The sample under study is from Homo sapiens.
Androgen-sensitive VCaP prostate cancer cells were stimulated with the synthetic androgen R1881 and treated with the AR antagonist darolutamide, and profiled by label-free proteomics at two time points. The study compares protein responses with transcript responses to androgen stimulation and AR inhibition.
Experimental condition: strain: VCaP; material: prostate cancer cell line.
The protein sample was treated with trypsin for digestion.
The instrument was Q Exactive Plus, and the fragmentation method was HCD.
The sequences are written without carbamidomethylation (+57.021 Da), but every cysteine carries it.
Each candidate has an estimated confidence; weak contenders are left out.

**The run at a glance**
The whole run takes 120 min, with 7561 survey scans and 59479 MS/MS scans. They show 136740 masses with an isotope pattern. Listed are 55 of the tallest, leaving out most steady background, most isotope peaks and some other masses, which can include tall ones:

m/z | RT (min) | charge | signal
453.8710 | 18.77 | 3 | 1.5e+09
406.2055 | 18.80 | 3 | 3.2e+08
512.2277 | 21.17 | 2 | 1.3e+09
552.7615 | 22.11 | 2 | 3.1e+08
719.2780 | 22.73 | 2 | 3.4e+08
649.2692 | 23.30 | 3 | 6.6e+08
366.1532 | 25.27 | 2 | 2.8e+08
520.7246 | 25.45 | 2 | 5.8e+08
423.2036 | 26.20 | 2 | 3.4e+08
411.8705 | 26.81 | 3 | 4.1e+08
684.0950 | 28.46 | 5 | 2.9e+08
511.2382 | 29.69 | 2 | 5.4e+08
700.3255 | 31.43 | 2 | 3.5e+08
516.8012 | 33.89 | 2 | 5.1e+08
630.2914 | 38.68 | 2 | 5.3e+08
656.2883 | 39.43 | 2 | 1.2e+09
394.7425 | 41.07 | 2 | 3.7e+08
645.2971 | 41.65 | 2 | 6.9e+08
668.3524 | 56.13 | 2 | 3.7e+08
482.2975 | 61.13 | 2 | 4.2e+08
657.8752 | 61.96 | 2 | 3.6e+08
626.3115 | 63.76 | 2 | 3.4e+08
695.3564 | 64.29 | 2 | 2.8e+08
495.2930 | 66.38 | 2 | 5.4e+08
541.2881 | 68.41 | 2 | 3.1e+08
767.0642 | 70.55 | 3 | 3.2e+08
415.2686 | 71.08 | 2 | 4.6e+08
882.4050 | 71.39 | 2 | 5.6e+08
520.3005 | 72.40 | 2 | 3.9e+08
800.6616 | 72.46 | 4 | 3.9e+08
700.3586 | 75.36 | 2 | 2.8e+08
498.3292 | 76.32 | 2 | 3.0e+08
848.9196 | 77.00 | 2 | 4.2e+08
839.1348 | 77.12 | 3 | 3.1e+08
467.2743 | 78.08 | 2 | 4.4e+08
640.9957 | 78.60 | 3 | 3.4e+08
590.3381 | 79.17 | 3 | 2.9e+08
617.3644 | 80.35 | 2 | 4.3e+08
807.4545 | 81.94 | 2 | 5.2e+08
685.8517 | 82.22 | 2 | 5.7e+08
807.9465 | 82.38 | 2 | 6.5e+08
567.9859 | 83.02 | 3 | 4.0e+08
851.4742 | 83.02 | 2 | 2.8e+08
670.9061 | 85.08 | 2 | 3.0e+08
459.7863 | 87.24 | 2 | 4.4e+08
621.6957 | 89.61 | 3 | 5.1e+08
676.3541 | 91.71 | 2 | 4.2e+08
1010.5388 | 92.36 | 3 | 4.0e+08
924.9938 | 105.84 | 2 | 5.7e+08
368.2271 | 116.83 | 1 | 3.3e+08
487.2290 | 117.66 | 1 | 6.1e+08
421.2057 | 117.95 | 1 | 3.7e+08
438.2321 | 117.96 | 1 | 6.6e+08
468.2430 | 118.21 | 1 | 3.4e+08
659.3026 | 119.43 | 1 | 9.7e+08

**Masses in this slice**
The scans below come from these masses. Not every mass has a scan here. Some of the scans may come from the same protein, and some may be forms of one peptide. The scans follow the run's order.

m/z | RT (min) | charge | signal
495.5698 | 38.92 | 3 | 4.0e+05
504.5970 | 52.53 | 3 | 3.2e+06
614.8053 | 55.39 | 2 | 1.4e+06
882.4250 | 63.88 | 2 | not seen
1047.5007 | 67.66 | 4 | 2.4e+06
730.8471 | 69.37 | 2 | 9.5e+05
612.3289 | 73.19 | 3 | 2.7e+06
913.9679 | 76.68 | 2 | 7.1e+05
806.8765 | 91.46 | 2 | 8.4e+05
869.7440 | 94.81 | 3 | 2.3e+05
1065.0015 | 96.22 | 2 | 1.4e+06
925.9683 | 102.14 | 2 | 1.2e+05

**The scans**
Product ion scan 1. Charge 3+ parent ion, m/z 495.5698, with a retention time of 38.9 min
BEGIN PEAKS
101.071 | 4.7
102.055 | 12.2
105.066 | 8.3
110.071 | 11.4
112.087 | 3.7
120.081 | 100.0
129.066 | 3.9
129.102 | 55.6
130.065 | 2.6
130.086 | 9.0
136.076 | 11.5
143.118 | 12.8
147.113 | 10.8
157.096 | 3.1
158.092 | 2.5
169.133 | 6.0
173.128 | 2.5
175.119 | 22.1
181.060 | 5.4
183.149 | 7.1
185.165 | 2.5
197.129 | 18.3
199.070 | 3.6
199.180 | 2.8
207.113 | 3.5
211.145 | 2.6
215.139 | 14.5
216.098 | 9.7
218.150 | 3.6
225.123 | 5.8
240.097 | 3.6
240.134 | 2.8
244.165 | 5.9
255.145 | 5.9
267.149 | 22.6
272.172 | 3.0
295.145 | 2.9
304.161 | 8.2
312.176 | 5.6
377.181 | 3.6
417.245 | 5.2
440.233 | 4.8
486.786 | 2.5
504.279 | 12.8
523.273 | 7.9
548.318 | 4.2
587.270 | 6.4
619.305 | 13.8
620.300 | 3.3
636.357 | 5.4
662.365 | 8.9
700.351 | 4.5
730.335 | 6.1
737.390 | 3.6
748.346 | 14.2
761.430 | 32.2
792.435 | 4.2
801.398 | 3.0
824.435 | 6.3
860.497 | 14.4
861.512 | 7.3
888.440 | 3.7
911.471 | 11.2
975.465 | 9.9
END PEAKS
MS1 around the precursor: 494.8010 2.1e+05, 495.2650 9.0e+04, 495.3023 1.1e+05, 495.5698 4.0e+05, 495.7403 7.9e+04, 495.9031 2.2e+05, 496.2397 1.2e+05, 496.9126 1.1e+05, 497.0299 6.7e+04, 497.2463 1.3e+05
Marked peaks:
175.119  y1+ +R
312.176  y2+ +H
440.233  y3+ +Q
587.270  y4+ +M[Oxidation]
700.351  y5+ +L
801.398  y6+ +T
888.440  y7+ +S
975.465  y8+ +S
295.145  b2+ +FF
158.092  y1-NH3+
523.273  y4-CH4SO+
636.357  y5-CH4SO+
824.435  y7-CH4SO+
911.471  y8-CH4SO+
267.149  a2+
101.071  Q immonium
110.071  H immonium
112.087  R-NH3 immonium
120.081  F immonium
Interpretation: FFSQSSTLM[Oxidation]QHR [99%]
Source protein: Zinc finger protein 419 (ZNF419, Q96HQ0)
Apparently also in the isolation window: ELEDSLER, 2+, precursor 495.74. Ions: y2+ 304.161, y3+ 417.245, y4+ 504.279, y5+ 619.305, y6+ 748.346

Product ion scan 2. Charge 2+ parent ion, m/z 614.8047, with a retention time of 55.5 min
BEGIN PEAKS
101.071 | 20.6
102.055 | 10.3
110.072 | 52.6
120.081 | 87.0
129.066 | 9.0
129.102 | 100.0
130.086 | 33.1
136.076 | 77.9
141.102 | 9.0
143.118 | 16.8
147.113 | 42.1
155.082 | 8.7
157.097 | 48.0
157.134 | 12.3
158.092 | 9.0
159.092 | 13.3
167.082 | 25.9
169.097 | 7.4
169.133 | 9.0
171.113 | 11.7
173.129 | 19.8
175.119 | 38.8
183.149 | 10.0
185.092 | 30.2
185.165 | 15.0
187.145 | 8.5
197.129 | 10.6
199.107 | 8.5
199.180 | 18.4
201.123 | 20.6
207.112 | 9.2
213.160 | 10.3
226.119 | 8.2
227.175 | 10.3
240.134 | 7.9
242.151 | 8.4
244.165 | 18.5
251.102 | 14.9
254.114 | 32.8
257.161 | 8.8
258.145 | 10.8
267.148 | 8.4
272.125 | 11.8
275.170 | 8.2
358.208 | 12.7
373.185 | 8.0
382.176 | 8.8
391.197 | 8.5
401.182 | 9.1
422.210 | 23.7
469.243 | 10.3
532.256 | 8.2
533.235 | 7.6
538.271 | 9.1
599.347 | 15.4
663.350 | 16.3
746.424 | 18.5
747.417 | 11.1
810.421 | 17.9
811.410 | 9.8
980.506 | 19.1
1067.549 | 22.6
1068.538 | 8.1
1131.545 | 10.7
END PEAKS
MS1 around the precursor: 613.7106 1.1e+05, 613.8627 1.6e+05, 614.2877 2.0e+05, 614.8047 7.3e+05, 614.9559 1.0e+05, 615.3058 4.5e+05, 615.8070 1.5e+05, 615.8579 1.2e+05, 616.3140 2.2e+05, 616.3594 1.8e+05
Marked peaks:
147.113  y1+ +K
275.170  y2+ +Q
422.210  y3+ +M[Oxidation]
663.350  y5+ +LQ
810.421  y6+ +F
1131.545  y9+ +SSF
185.092  b2+ +PS
272.125  b3+ +S
129.102  y1-H2O+
130.086  y1-NH3+
257.161  y2-H2O+
258.145  y2-NH3+
358.208  y3-CH4SO+
532.256  y4-H2O+
533.235  y4-NH3+
599.347  y5-CH4SO+
746.424  y6-CH4SO+
1067.549  y9-CH4SO+
167.082  b2-H2O+
254.114  b3-H2O+
401.182  b4-H2O+
157.097  a2+
382.176  SFF internal
101.071  Q immonium
120.081  F immonium
Interpretation: PSSFFLQM[Oxidation]QK [99%]
Source protein: Cordon-bleu protein-like 1 (COBLL1, Q53SF7)

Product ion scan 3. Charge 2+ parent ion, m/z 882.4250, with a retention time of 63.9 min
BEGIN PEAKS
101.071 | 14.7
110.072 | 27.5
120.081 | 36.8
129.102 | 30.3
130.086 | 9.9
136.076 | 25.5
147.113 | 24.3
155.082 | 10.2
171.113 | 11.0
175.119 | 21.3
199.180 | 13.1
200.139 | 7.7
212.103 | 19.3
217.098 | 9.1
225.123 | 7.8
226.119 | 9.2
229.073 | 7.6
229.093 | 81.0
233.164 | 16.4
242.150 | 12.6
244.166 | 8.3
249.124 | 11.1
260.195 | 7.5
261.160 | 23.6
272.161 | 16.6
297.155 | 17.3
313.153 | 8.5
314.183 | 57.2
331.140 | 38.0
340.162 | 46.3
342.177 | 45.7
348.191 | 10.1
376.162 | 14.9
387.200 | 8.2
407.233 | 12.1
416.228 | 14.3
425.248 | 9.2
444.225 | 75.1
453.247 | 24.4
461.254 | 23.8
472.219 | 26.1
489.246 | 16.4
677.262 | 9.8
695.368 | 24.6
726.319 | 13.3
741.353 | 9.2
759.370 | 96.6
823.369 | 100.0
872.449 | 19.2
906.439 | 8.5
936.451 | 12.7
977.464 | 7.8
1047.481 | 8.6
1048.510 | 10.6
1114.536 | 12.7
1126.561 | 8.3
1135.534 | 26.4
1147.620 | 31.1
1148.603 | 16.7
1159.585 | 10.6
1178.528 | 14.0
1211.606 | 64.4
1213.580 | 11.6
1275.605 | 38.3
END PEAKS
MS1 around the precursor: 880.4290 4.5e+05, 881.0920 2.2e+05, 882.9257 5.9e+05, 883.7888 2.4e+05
Marked peaks:
147.113  y1+ +K
260.195  y2+ +I
407.233  y3+ +M[Oxidation]
726.319  y6+ +GM[Oxidation]D
823.369  y7+ +P
936.451  y8+ +L
1275.605  y11+ +PNQ
229.093  b3+ +GGN
342.177  b4+ +L
489.246  b5+ +F
129.102  y1-H2O+
130.086  y1-NH3+
759.370  y7-CH4SO+
872.449  y8-CH4SO+
1047.481  y9-NH3+
1211.606  y11-CH4SO+
472.219  b5-NH3+
314.183  a4+
340.162  PNQ internal
453.247  PNQL internal
677.262  PGM[Oxidation]DM[Oxidation]I internal
101.071  Q immonium
120.081  F immonium
Interpretation: GGNLFPNQLPGM[Oxidation]DM[Oxidation]IK [99%]
Source protein: Nuclear receptor coactivator 2 (NCOA2, Q15596)

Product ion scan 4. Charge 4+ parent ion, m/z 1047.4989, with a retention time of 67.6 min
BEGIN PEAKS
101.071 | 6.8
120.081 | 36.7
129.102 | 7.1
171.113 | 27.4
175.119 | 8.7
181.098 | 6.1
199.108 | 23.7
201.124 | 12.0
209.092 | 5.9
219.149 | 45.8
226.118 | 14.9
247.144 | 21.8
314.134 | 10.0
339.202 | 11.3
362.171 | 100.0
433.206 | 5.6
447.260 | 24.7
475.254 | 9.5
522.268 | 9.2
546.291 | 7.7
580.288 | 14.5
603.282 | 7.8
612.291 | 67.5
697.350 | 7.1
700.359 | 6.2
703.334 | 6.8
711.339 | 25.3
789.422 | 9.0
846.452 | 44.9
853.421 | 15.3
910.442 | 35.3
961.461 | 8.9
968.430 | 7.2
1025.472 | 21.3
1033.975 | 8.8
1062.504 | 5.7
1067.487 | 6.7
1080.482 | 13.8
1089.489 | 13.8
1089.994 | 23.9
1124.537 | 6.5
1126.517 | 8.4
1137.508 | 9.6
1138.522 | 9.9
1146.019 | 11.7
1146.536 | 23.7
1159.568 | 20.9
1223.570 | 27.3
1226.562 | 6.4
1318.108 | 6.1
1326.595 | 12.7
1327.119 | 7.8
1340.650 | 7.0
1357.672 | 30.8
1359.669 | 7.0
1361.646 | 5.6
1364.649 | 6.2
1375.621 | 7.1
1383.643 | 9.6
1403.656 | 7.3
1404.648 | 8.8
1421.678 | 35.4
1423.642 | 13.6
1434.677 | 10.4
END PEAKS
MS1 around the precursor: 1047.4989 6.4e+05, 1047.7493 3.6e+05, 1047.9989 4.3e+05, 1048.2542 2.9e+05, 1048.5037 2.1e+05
Marked peaks:
175.119  y1+ +R
522.268  y4+ +TVM[Oxidation]
853.421  y7+ +PSF
910.442  y8+ +G
1025.472  y9+ +D
1126.517  y10+ +T
1223.570  y11+ +P
612.291  y11++
1421.678  y13+ +PT
711.339  y13++
247.144  b2+ +FV
362.171  b3+ +D
475.254  b4+ +I
700.359  b6+ +PQ
1327.119  b24++
1383.643  b25++ +I
789.422  y7-CH4SO+
1159.568  y11-CH4SO+
580.288  y11-CH4SO++
603.282  y11-H2O++
1357.672  y13-CH4SO+
1403.656  y13-H2O+
1404.648  y13-NH3+
1089.994  b20-NH3++
1318.108  b24-H2O++
219.149  a2+
447.260  a4+
171.113  LG internal
181.098  PT-H2O internal
199.108  PT internal
201.124  TV internal
226.118  PQ internal
314.134  PTD internal
339.202  IPQ internal
433.206  PSFT internal
101.071  Q immonium
120.081  F immonium
Interpretation: FVDIPQLGVSDKENNSAHN[Deamidated]EQNSQIPTPTDGPSFTVM[Oxidation]R [20%]; alternatively FVDIPQLGVSDKEN[Deamidated]NSAHNEQNSQIPTPTDGPSFTVM[Oxidation]R [20%]; alternatively FVDIPQLGVSDKENN[Deamidated]SAHNEQNSQIPTPTDGPSFTVM[Oxidation]R [15%]; alternatively FVDIPQLGVSDKENNSAHNEQNSQIPTPTDGPSFTVM[Oxidation]R via the M+1 peak [15%]; alternatively something else [30%]
Source protein: Cordon-bleu protein-like 1 (COBLL1, Q53SF7), if the peptide is right

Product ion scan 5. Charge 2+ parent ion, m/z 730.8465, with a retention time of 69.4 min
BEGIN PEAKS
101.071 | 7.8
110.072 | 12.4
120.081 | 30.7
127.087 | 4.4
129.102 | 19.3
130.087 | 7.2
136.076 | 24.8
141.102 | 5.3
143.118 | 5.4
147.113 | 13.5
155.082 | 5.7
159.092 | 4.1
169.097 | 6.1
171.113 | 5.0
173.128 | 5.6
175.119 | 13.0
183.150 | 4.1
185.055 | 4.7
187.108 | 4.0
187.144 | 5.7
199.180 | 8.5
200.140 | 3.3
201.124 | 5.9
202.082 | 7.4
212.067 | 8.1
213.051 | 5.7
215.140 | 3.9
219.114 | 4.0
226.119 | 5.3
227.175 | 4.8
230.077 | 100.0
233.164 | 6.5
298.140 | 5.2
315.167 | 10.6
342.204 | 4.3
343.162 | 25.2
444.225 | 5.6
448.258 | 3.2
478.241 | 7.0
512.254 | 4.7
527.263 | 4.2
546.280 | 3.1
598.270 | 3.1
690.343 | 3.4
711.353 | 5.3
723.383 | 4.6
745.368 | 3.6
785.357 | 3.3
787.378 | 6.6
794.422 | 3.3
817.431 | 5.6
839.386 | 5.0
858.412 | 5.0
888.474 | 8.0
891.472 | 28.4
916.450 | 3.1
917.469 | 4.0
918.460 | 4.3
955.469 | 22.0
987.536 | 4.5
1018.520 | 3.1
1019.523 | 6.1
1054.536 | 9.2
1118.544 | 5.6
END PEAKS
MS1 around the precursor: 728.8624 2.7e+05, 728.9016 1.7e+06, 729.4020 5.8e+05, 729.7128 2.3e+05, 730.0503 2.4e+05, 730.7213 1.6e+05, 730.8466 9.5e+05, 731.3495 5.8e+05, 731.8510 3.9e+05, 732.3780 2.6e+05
Marked peaks:
147.113  y1+ +K
512.254  y4+ +M[Oxidation]FA
787.378  y6+ +FQ
858.412  y7+ +A
955.469  y8+ +P
478.241  y8++
1118.544  y9+ +Y
230.077  b2+ +DN
343.162  b3+ +I
129.102  y1-H2O+
130.087  y1-NH3+
200.140  y2-H2O+
201.124  y2-NH3+
448.258  y4-CH4SO+
723.383  y6-CH4SO+
794.422  y7-CH4SO+
891.472  y8-CH4SO+
1054.536  y9-CH4SO+
212.067  b2-H2O+
213.051  b2-NH3+
202.082  a2+
315.167  a3+
141.102  PA-CO internal
169.097  PA internal
219.114  AF internal
444.225  PAFQ internal
101.071  Q immonium
120.081  F immonium
136.076  Y immonium
Interpretation: DNIYPAFQM[Oxidation]FAK [99%]
Source protein: Solute carrier family 12 member 2 (SLC12A2, P55011)
Apparently also in the isolation window: TAPATM[Oxidation]STPTILVATAVHAYR, 3+, precursor 730.05. Ions: y1+ 175.119, y4+ 546.280, y7+ 817.431, y8+ 888.474, y9+ 987.536

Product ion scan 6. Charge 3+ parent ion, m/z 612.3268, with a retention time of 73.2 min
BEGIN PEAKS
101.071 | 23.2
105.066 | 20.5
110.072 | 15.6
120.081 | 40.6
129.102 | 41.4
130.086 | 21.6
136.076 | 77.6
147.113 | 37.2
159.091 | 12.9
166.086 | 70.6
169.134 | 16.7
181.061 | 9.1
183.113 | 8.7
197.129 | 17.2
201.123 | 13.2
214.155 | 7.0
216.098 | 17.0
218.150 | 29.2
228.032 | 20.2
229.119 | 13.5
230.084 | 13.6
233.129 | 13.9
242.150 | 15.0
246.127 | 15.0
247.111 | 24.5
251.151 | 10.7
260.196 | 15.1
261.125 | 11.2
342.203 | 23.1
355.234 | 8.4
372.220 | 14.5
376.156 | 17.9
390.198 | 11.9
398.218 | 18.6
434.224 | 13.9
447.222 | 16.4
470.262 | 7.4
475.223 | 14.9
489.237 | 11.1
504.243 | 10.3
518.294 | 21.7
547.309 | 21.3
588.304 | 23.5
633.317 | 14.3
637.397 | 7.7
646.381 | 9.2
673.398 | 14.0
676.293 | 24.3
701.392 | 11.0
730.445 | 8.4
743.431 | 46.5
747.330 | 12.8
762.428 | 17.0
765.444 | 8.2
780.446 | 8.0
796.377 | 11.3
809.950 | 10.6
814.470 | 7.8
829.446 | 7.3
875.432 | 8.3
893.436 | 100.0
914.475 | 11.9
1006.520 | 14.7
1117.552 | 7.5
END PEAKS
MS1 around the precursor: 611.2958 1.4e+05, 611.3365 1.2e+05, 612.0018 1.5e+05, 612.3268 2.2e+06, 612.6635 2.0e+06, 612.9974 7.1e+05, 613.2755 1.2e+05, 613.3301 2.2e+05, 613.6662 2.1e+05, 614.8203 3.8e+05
Marked peaks:
147.113  y1+ +K
218.150  y2+ +A
390.198  y4+ +GD
518.294  y5+ +K
633.317  y6+ +D
796.377  y7+ +Y
893.436  y8+ +P
447.222  y8++
1006.520  y9+ +I
247.111  b2+ +VM[Oxidation]
475.223  b4+ +LD
588.304  b5+ +L
701.392  b6+ +L
829.446  b7+ +Q
129.102  y1-H2O+
130.086  y1-NH3+
201.123  y2-NH3+
875.432  y8-H2O+
1117.552  y10-NH3+
183.113  b2-CH4SO+
673.398  a6+
342.203  LDL internal
355.234  LLQ internal
376.156  M[Oxidation]LD internal
470.262  DLLQ internal
489.237  M[Oxidation]LDL internal
504.243  PYDK internal
676.293  PYDKGD internal
101.071  Q immonium
136.076  Y immonium
Interpretation: VM[Oxidation]LDLLQIPYDKGDAK [99%]
Source protein: Inositol 1,4,5-trisphosphate-gated calcium channel ITPR3 (ITPR3, Q14573)

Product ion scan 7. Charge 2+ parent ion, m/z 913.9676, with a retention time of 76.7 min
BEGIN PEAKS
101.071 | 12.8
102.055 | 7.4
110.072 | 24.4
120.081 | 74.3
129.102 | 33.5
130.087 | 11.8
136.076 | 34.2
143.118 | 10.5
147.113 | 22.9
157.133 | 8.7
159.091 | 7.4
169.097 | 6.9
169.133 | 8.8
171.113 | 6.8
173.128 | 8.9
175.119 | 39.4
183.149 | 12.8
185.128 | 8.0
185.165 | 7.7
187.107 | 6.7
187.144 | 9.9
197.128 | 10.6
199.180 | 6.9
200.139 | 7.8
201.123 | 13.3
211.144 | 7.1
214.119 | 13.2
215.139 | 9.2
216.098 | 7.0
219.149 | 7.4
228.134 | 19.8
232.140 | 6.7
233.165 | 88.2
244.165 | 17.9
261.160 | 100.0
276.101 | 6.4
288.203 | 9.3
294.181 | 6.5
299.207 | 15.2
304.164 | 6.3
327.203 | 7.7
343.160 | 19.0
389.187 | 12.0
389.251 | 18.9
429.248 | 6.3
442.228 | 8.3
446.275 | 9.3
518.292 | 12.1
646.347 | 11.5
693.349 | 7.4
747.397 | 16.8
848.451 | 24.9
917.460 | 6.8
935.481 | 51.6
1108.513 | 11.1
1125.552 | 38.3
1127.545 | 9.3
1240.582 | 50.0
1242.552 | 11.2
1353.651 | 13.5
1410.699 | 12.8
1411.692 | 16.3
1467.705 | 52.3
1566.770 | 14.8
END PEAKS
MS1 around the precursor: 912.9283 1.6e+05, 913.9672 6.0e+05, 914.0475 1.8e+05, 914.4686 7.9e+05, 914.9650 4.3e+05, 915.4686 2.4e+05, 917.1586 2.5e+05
Marked peaks:
175.119  y1+ +R
288.203  y2+ +L
389.251  y3+ +T
518.292  y4+ +E
646.347  y5+ +Q
747.397  y6+ +T
848.451  y7+ +T
935.481  y8+ +S
1125.552  y9+ +W[Trp->Kynurenin]
1240.582  y10+ +D
1353.651  y11+ +L
1410.699  y12+ +G
1467.705  y13+ +G
1566.770  y14+ +V
261.160  b2+ +LF
917.460  y8-H2O+
233.165  a2+
143.118  GL-CO internal
171.113  GL internal
187.144  TL-CO internal
197.128  TL-H2O internal
214.119  VGG internal
215.139  TL internal
228.134  GGL internal
304.164  FVG internal
327.203  VGGL internal
343.160  GGLD internal
101.071  Q immonium
102.055  E immonium
120.081  F immonium
159.091  W immonium
1411.692  y12+ M+1
Interpretation: LFVGGLDW[Trp->Kynurenin]STTQETLR [90%]
Source protein: DAZ-associated protein 1 (DAZAP1, Q96EP5)

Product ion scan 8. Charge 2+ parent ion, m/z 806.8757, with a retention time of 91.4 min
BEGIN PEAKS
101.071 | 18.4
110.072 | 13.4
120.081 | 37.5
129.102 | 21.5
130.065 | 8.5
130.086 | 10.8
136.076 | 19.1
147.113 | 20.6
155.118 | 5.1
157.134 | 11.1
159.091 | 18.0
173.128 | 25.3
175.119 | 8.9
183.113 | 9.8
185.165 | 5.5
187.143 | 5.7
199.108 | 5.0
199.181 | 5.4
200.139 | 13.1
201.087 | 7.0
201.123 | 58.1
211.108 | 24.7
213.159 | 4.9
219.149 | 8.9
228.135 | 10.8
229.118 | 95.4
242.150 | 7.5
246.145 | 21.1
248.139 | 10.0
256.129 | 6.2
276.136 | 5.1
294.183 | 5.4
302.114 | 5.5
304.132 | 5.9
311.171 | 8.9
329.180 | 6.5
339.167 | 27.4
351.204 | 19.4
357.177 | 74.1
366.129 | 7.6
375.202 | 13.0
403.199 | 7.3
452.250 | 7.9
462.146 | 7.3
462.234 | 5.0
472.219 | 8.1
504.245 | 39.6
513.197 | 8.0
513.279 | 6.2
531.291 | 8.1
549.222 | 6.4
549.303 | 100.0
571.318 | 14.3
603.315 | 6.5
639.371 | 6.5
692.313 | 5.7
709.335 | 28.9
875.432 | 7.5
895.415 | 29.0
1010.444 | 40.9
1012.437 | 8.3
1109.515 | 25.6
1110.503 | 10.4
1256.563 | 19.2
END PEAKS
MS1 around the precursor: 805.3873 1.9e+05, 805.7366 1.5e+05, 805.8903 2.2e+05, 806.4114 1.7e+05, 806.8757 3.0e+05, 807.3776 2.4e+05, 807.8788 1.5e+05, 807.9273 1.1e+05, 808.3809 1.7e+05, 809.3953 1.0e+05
Marked peaks:
147.113  y1+ +K
294.183  y2+ +F
351.204  y3+ +G
452.250  y4+ +T
549.303  y5+ +P
709.335  y6+ +C
895.415  y7+ +W
1010.444  y8+ +D
1109.515  y9+ +V
229.118  b2+ +[Formyl]-SI
357.177  b3+ +Q
504.245  b4+ +F
603.315  b5+ +V
129.102  y1-H2O+
130.086  y1-NH3+
531.291  y5-H2O+
692.313  y6-NH3+
211.108  b2-H2O+
339.167  b3-H2O+
201.123  a2+
329.180  a3+
199.108  PT internal
242.150  IQ internal
248.139  QF-CO internal
256.129  PTG internal
276.136  QF internal
302.114  DW internal
375.202  QFV internal
403.199  PTGF internal
462.146  DWC internal
101.071  Q immonium
120.081  F immonium
159.091  W immonium
Interpretation: [Formyl]-SIQFVDWCPTGFK [90%]
Source protein: Tubulin alpha-1B chain (TUBA1B, P68363) (or a close relative)

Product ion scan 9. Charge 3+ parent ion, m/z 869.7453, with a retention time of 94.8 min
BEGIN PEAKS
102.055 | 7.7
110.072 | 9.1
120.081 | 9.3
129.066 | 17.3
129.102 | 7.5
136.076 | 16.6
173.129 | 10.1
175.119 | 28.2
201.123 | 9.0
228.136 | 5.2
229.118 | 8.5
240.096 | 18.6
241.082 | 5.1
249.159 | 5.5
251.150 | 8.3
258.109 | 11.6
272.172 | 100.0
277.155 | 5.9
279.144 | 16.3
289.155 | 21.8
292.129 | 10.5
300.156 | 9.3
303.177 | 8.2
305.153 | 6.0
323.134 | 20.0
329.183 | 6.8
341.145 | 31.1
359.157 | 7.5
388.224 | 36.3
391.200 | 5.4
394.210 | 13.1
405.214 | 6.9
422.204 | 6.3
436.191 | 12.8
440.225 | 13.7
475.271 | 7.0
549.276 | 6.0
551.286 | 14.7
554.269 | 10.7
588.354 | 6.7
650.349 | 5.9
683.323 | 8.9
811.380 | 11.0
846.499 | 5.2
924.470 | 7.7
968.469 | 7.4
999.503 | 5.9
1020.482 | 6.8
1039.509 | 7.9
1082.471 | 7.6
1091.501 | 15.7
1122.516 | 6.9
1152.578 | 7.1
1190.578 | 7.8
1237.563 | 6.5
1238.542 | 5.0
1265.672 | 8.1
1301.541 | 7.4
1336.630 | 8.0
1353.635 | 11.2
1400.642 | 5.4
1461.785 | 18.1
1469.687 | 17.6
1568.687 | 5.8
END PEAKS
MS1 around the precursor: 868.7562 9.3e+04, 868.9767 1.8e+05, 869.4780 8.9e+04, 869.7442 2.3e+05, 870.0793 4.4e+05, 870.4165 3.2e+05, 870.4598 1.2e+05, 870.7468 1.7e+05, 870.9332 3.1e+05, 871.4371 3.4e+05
Marked peaks:
175.119  y1+ +R
303.177  y2+ +Q
683.323  y5+ +ENH
811.380  y6+ +Q
924.470  y7+ +L
1301.541  y10+ +DDM[Oxidation]
1400.642  y11+ +V
258.109  b2+ +EQ
359.157  b3+ +T
1237.563  y10-CH4SO+
1336.630  y11-CH4SO+
240.096  b2-H2O+
241.082  b2-NH3+
341.145  b3-H2O+
1190.578  b10-NH3+
102.055  a1+
329.183  QTV internal
391.200  VQY internal
405.214  QYI internal
110.072  H immonium
136.076  Y immonium
Interpretation: EQTVQYILTMVDDM[Oxidation]LQENHQR [95%]
Source protein: V-type proton ATPase subunit H (ATP6V1H, Q9UI12)

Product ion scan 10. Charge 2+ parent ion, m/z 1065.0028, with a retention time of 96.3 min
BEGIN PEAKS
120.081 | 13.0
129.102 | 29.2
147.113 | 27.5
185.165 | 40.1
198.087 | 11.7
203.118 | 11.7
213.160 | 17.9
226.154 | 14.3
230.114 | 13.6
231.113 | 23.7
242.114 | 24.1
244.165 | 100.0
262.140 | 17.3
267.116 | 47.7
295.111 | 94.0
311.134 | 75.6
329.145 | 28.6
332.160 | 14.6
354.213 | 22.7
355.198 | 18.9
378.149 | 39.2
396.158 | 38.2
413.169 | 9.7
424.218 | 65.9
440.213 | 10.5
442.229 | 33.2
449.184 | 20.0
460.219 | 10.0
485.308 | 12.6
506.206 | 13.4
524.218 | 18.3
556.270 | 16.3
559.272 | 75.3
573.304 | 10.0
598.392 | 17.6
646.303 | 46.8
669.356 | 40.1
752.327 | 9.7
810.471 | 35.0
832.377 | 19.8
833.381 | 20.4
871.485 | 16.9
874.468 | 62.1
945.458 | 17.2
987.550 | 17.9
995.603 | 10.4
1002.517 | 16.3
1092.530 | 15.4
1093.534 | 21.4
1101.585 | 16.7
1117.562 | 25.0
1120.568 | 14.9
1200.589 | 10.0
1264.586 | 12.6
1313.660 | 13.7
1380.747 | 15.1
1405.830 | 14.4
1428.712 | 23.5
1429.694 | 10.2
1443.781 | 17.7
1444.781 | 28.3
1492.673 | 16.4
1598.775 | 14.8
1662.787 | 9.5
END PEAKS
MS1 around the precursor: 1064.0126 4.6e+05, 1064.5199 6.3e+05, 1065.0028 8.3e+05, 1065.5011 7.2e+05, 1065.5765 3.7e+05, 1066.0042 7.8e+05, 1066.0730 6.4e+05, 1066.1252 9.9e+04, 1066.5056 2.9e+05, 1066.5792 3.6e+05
Marked peaks:
147.113  y1+ +K
244.165  y2+ +P
485.308  y4+ +LQ
598.392  y5+ +I
871.485  y8+ +ASD
1002.517  y9+ +M
1117.562  y10+ +D
559.272  y10++
1264.586  y11+ +M[Oxidation]
1662.787  y15+
295.111  b2+ +M[Oxidation]F
396.158  b3+ +T
524.218  b5+ +AG
752.327  b7+ +ID
129.102  y1-H2O+
226.154  y2-H2O+
354.213  y3-H2O+
355.198  y3-NH3+
1200.589  y11-CH4SO+
1428.712  y13-CH4SO+
231.113  b2-CH4SO+
332.160  b3-CH4SO+
378.149  b3-H2O+
449.184  b4-H2O+
460.219  b5-CH4SO+
506.206  b5-H2O+
573.304  b6-CH4SO+
267.116  a2+
230.114  TAG internal
120.081  F immonium
Interpretation: M[Oxidation]FTAGIDLM[Oxidation]DMASDILQPK [98%]
Source protein: Delta(3,5)-Delta(2,4)-dienoyl-CoA isomerase, mitochondrial (ECH1, Q13011)

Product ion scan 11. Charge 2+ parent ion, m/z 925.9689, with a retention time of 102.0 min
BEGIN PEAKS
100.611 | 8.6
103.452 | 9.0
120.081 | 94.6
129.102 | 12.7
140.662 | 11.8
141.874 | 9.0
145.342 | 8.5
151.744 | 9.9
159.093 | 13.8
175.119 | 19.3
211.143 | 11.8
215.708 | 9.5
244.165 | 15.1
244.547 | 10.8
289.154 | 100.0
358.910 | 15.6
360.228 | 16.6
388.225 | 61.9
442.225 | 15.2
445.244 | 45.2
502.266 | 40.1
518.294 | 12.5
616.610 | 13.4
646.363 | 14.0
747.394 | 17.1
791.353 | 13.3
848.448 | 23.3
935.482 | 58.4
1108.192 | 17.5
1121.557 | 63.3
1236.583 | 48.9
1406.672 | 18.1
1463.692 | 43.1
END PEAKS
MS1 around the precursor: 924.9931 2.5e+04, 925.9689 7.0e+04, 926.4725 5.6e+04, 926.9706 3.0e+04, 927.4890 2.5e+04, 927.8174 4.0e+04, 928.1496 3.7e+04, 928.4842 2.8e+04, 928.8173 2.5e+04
Against scan 7, this peptide measures about 24.00 Da heavier. The peaks in common include that scan's y1+, y4+, y6+, y7+ and y8+.
Marked peaks:
175.119  y1+ +R
518.294  y4+ +ETL
747.394  y6+ +TQ
848.448  y7+ +T
935.482  y8+ +S
1121.557  y9+ +W
1236.583  y10+ +D
1406.672  y12+ +GL
1463.692  y13+ +G
289.154  b2+ +[Formyl]-LF
388.225  b3+ +V
445.244  b4+ +G
502.266  b5+ +G
360.228  a3+
120.081  F immonium
159.093  W immonium
Interpretation: [Formyl]-LFVGGLDWSTTQETLR [90%]
Source protein: DAZ-associated protein 1 (DAZAP1, Q96EP5)

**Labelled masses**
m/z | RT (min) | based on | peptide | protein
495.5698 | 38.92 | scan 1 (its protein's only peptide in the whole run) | FFSQSSTLM[Oxidation]QHR | ZNF419 (rests on one peptide)
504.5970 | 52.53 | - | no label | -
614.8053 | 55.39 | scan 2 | PSSFFLQM[Oxidation]QK | COBLL1
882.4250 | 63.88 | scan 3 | GGNLFPNQLPGM[Oxidation]DM[Oxidation]IK | NCOA2
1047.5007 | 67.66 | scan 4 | FVDIPQLGVSDKENNSAHN[Deamidated]EQNSQIPTPTDGPSFTVM[Oxidation]R (only a guess) | COBLL1, if the peptide is right
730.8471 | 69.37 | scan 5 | DNIYPAFQM[Oxidation]FAK | SLC12A2
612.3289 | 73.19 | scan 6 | VM[Oxidation]LDLLQIPYDKGDAK | ITPR3
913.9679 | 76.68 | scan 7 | LFVGGLDW[Trp->Kynurenin]STTQETLR | DAZAP1
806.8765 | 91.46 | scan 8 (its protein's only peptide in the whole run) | [Formyl]-SIQFVDWCPTGFK | TUBA1B (or a close relative) (rests on one peptide)
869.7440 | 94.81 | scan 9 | EQTVQYILTMVDDM[Oxidation]LQENHQR | ATP6V1H
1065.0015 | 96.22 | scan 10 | M[Oxidation]FTAGIDLM[Oxidation]DMASDILQPK | ECH1
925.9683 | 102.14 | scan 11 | [Formyl]-LFVGGLDWSTTQETLR | DAZAP1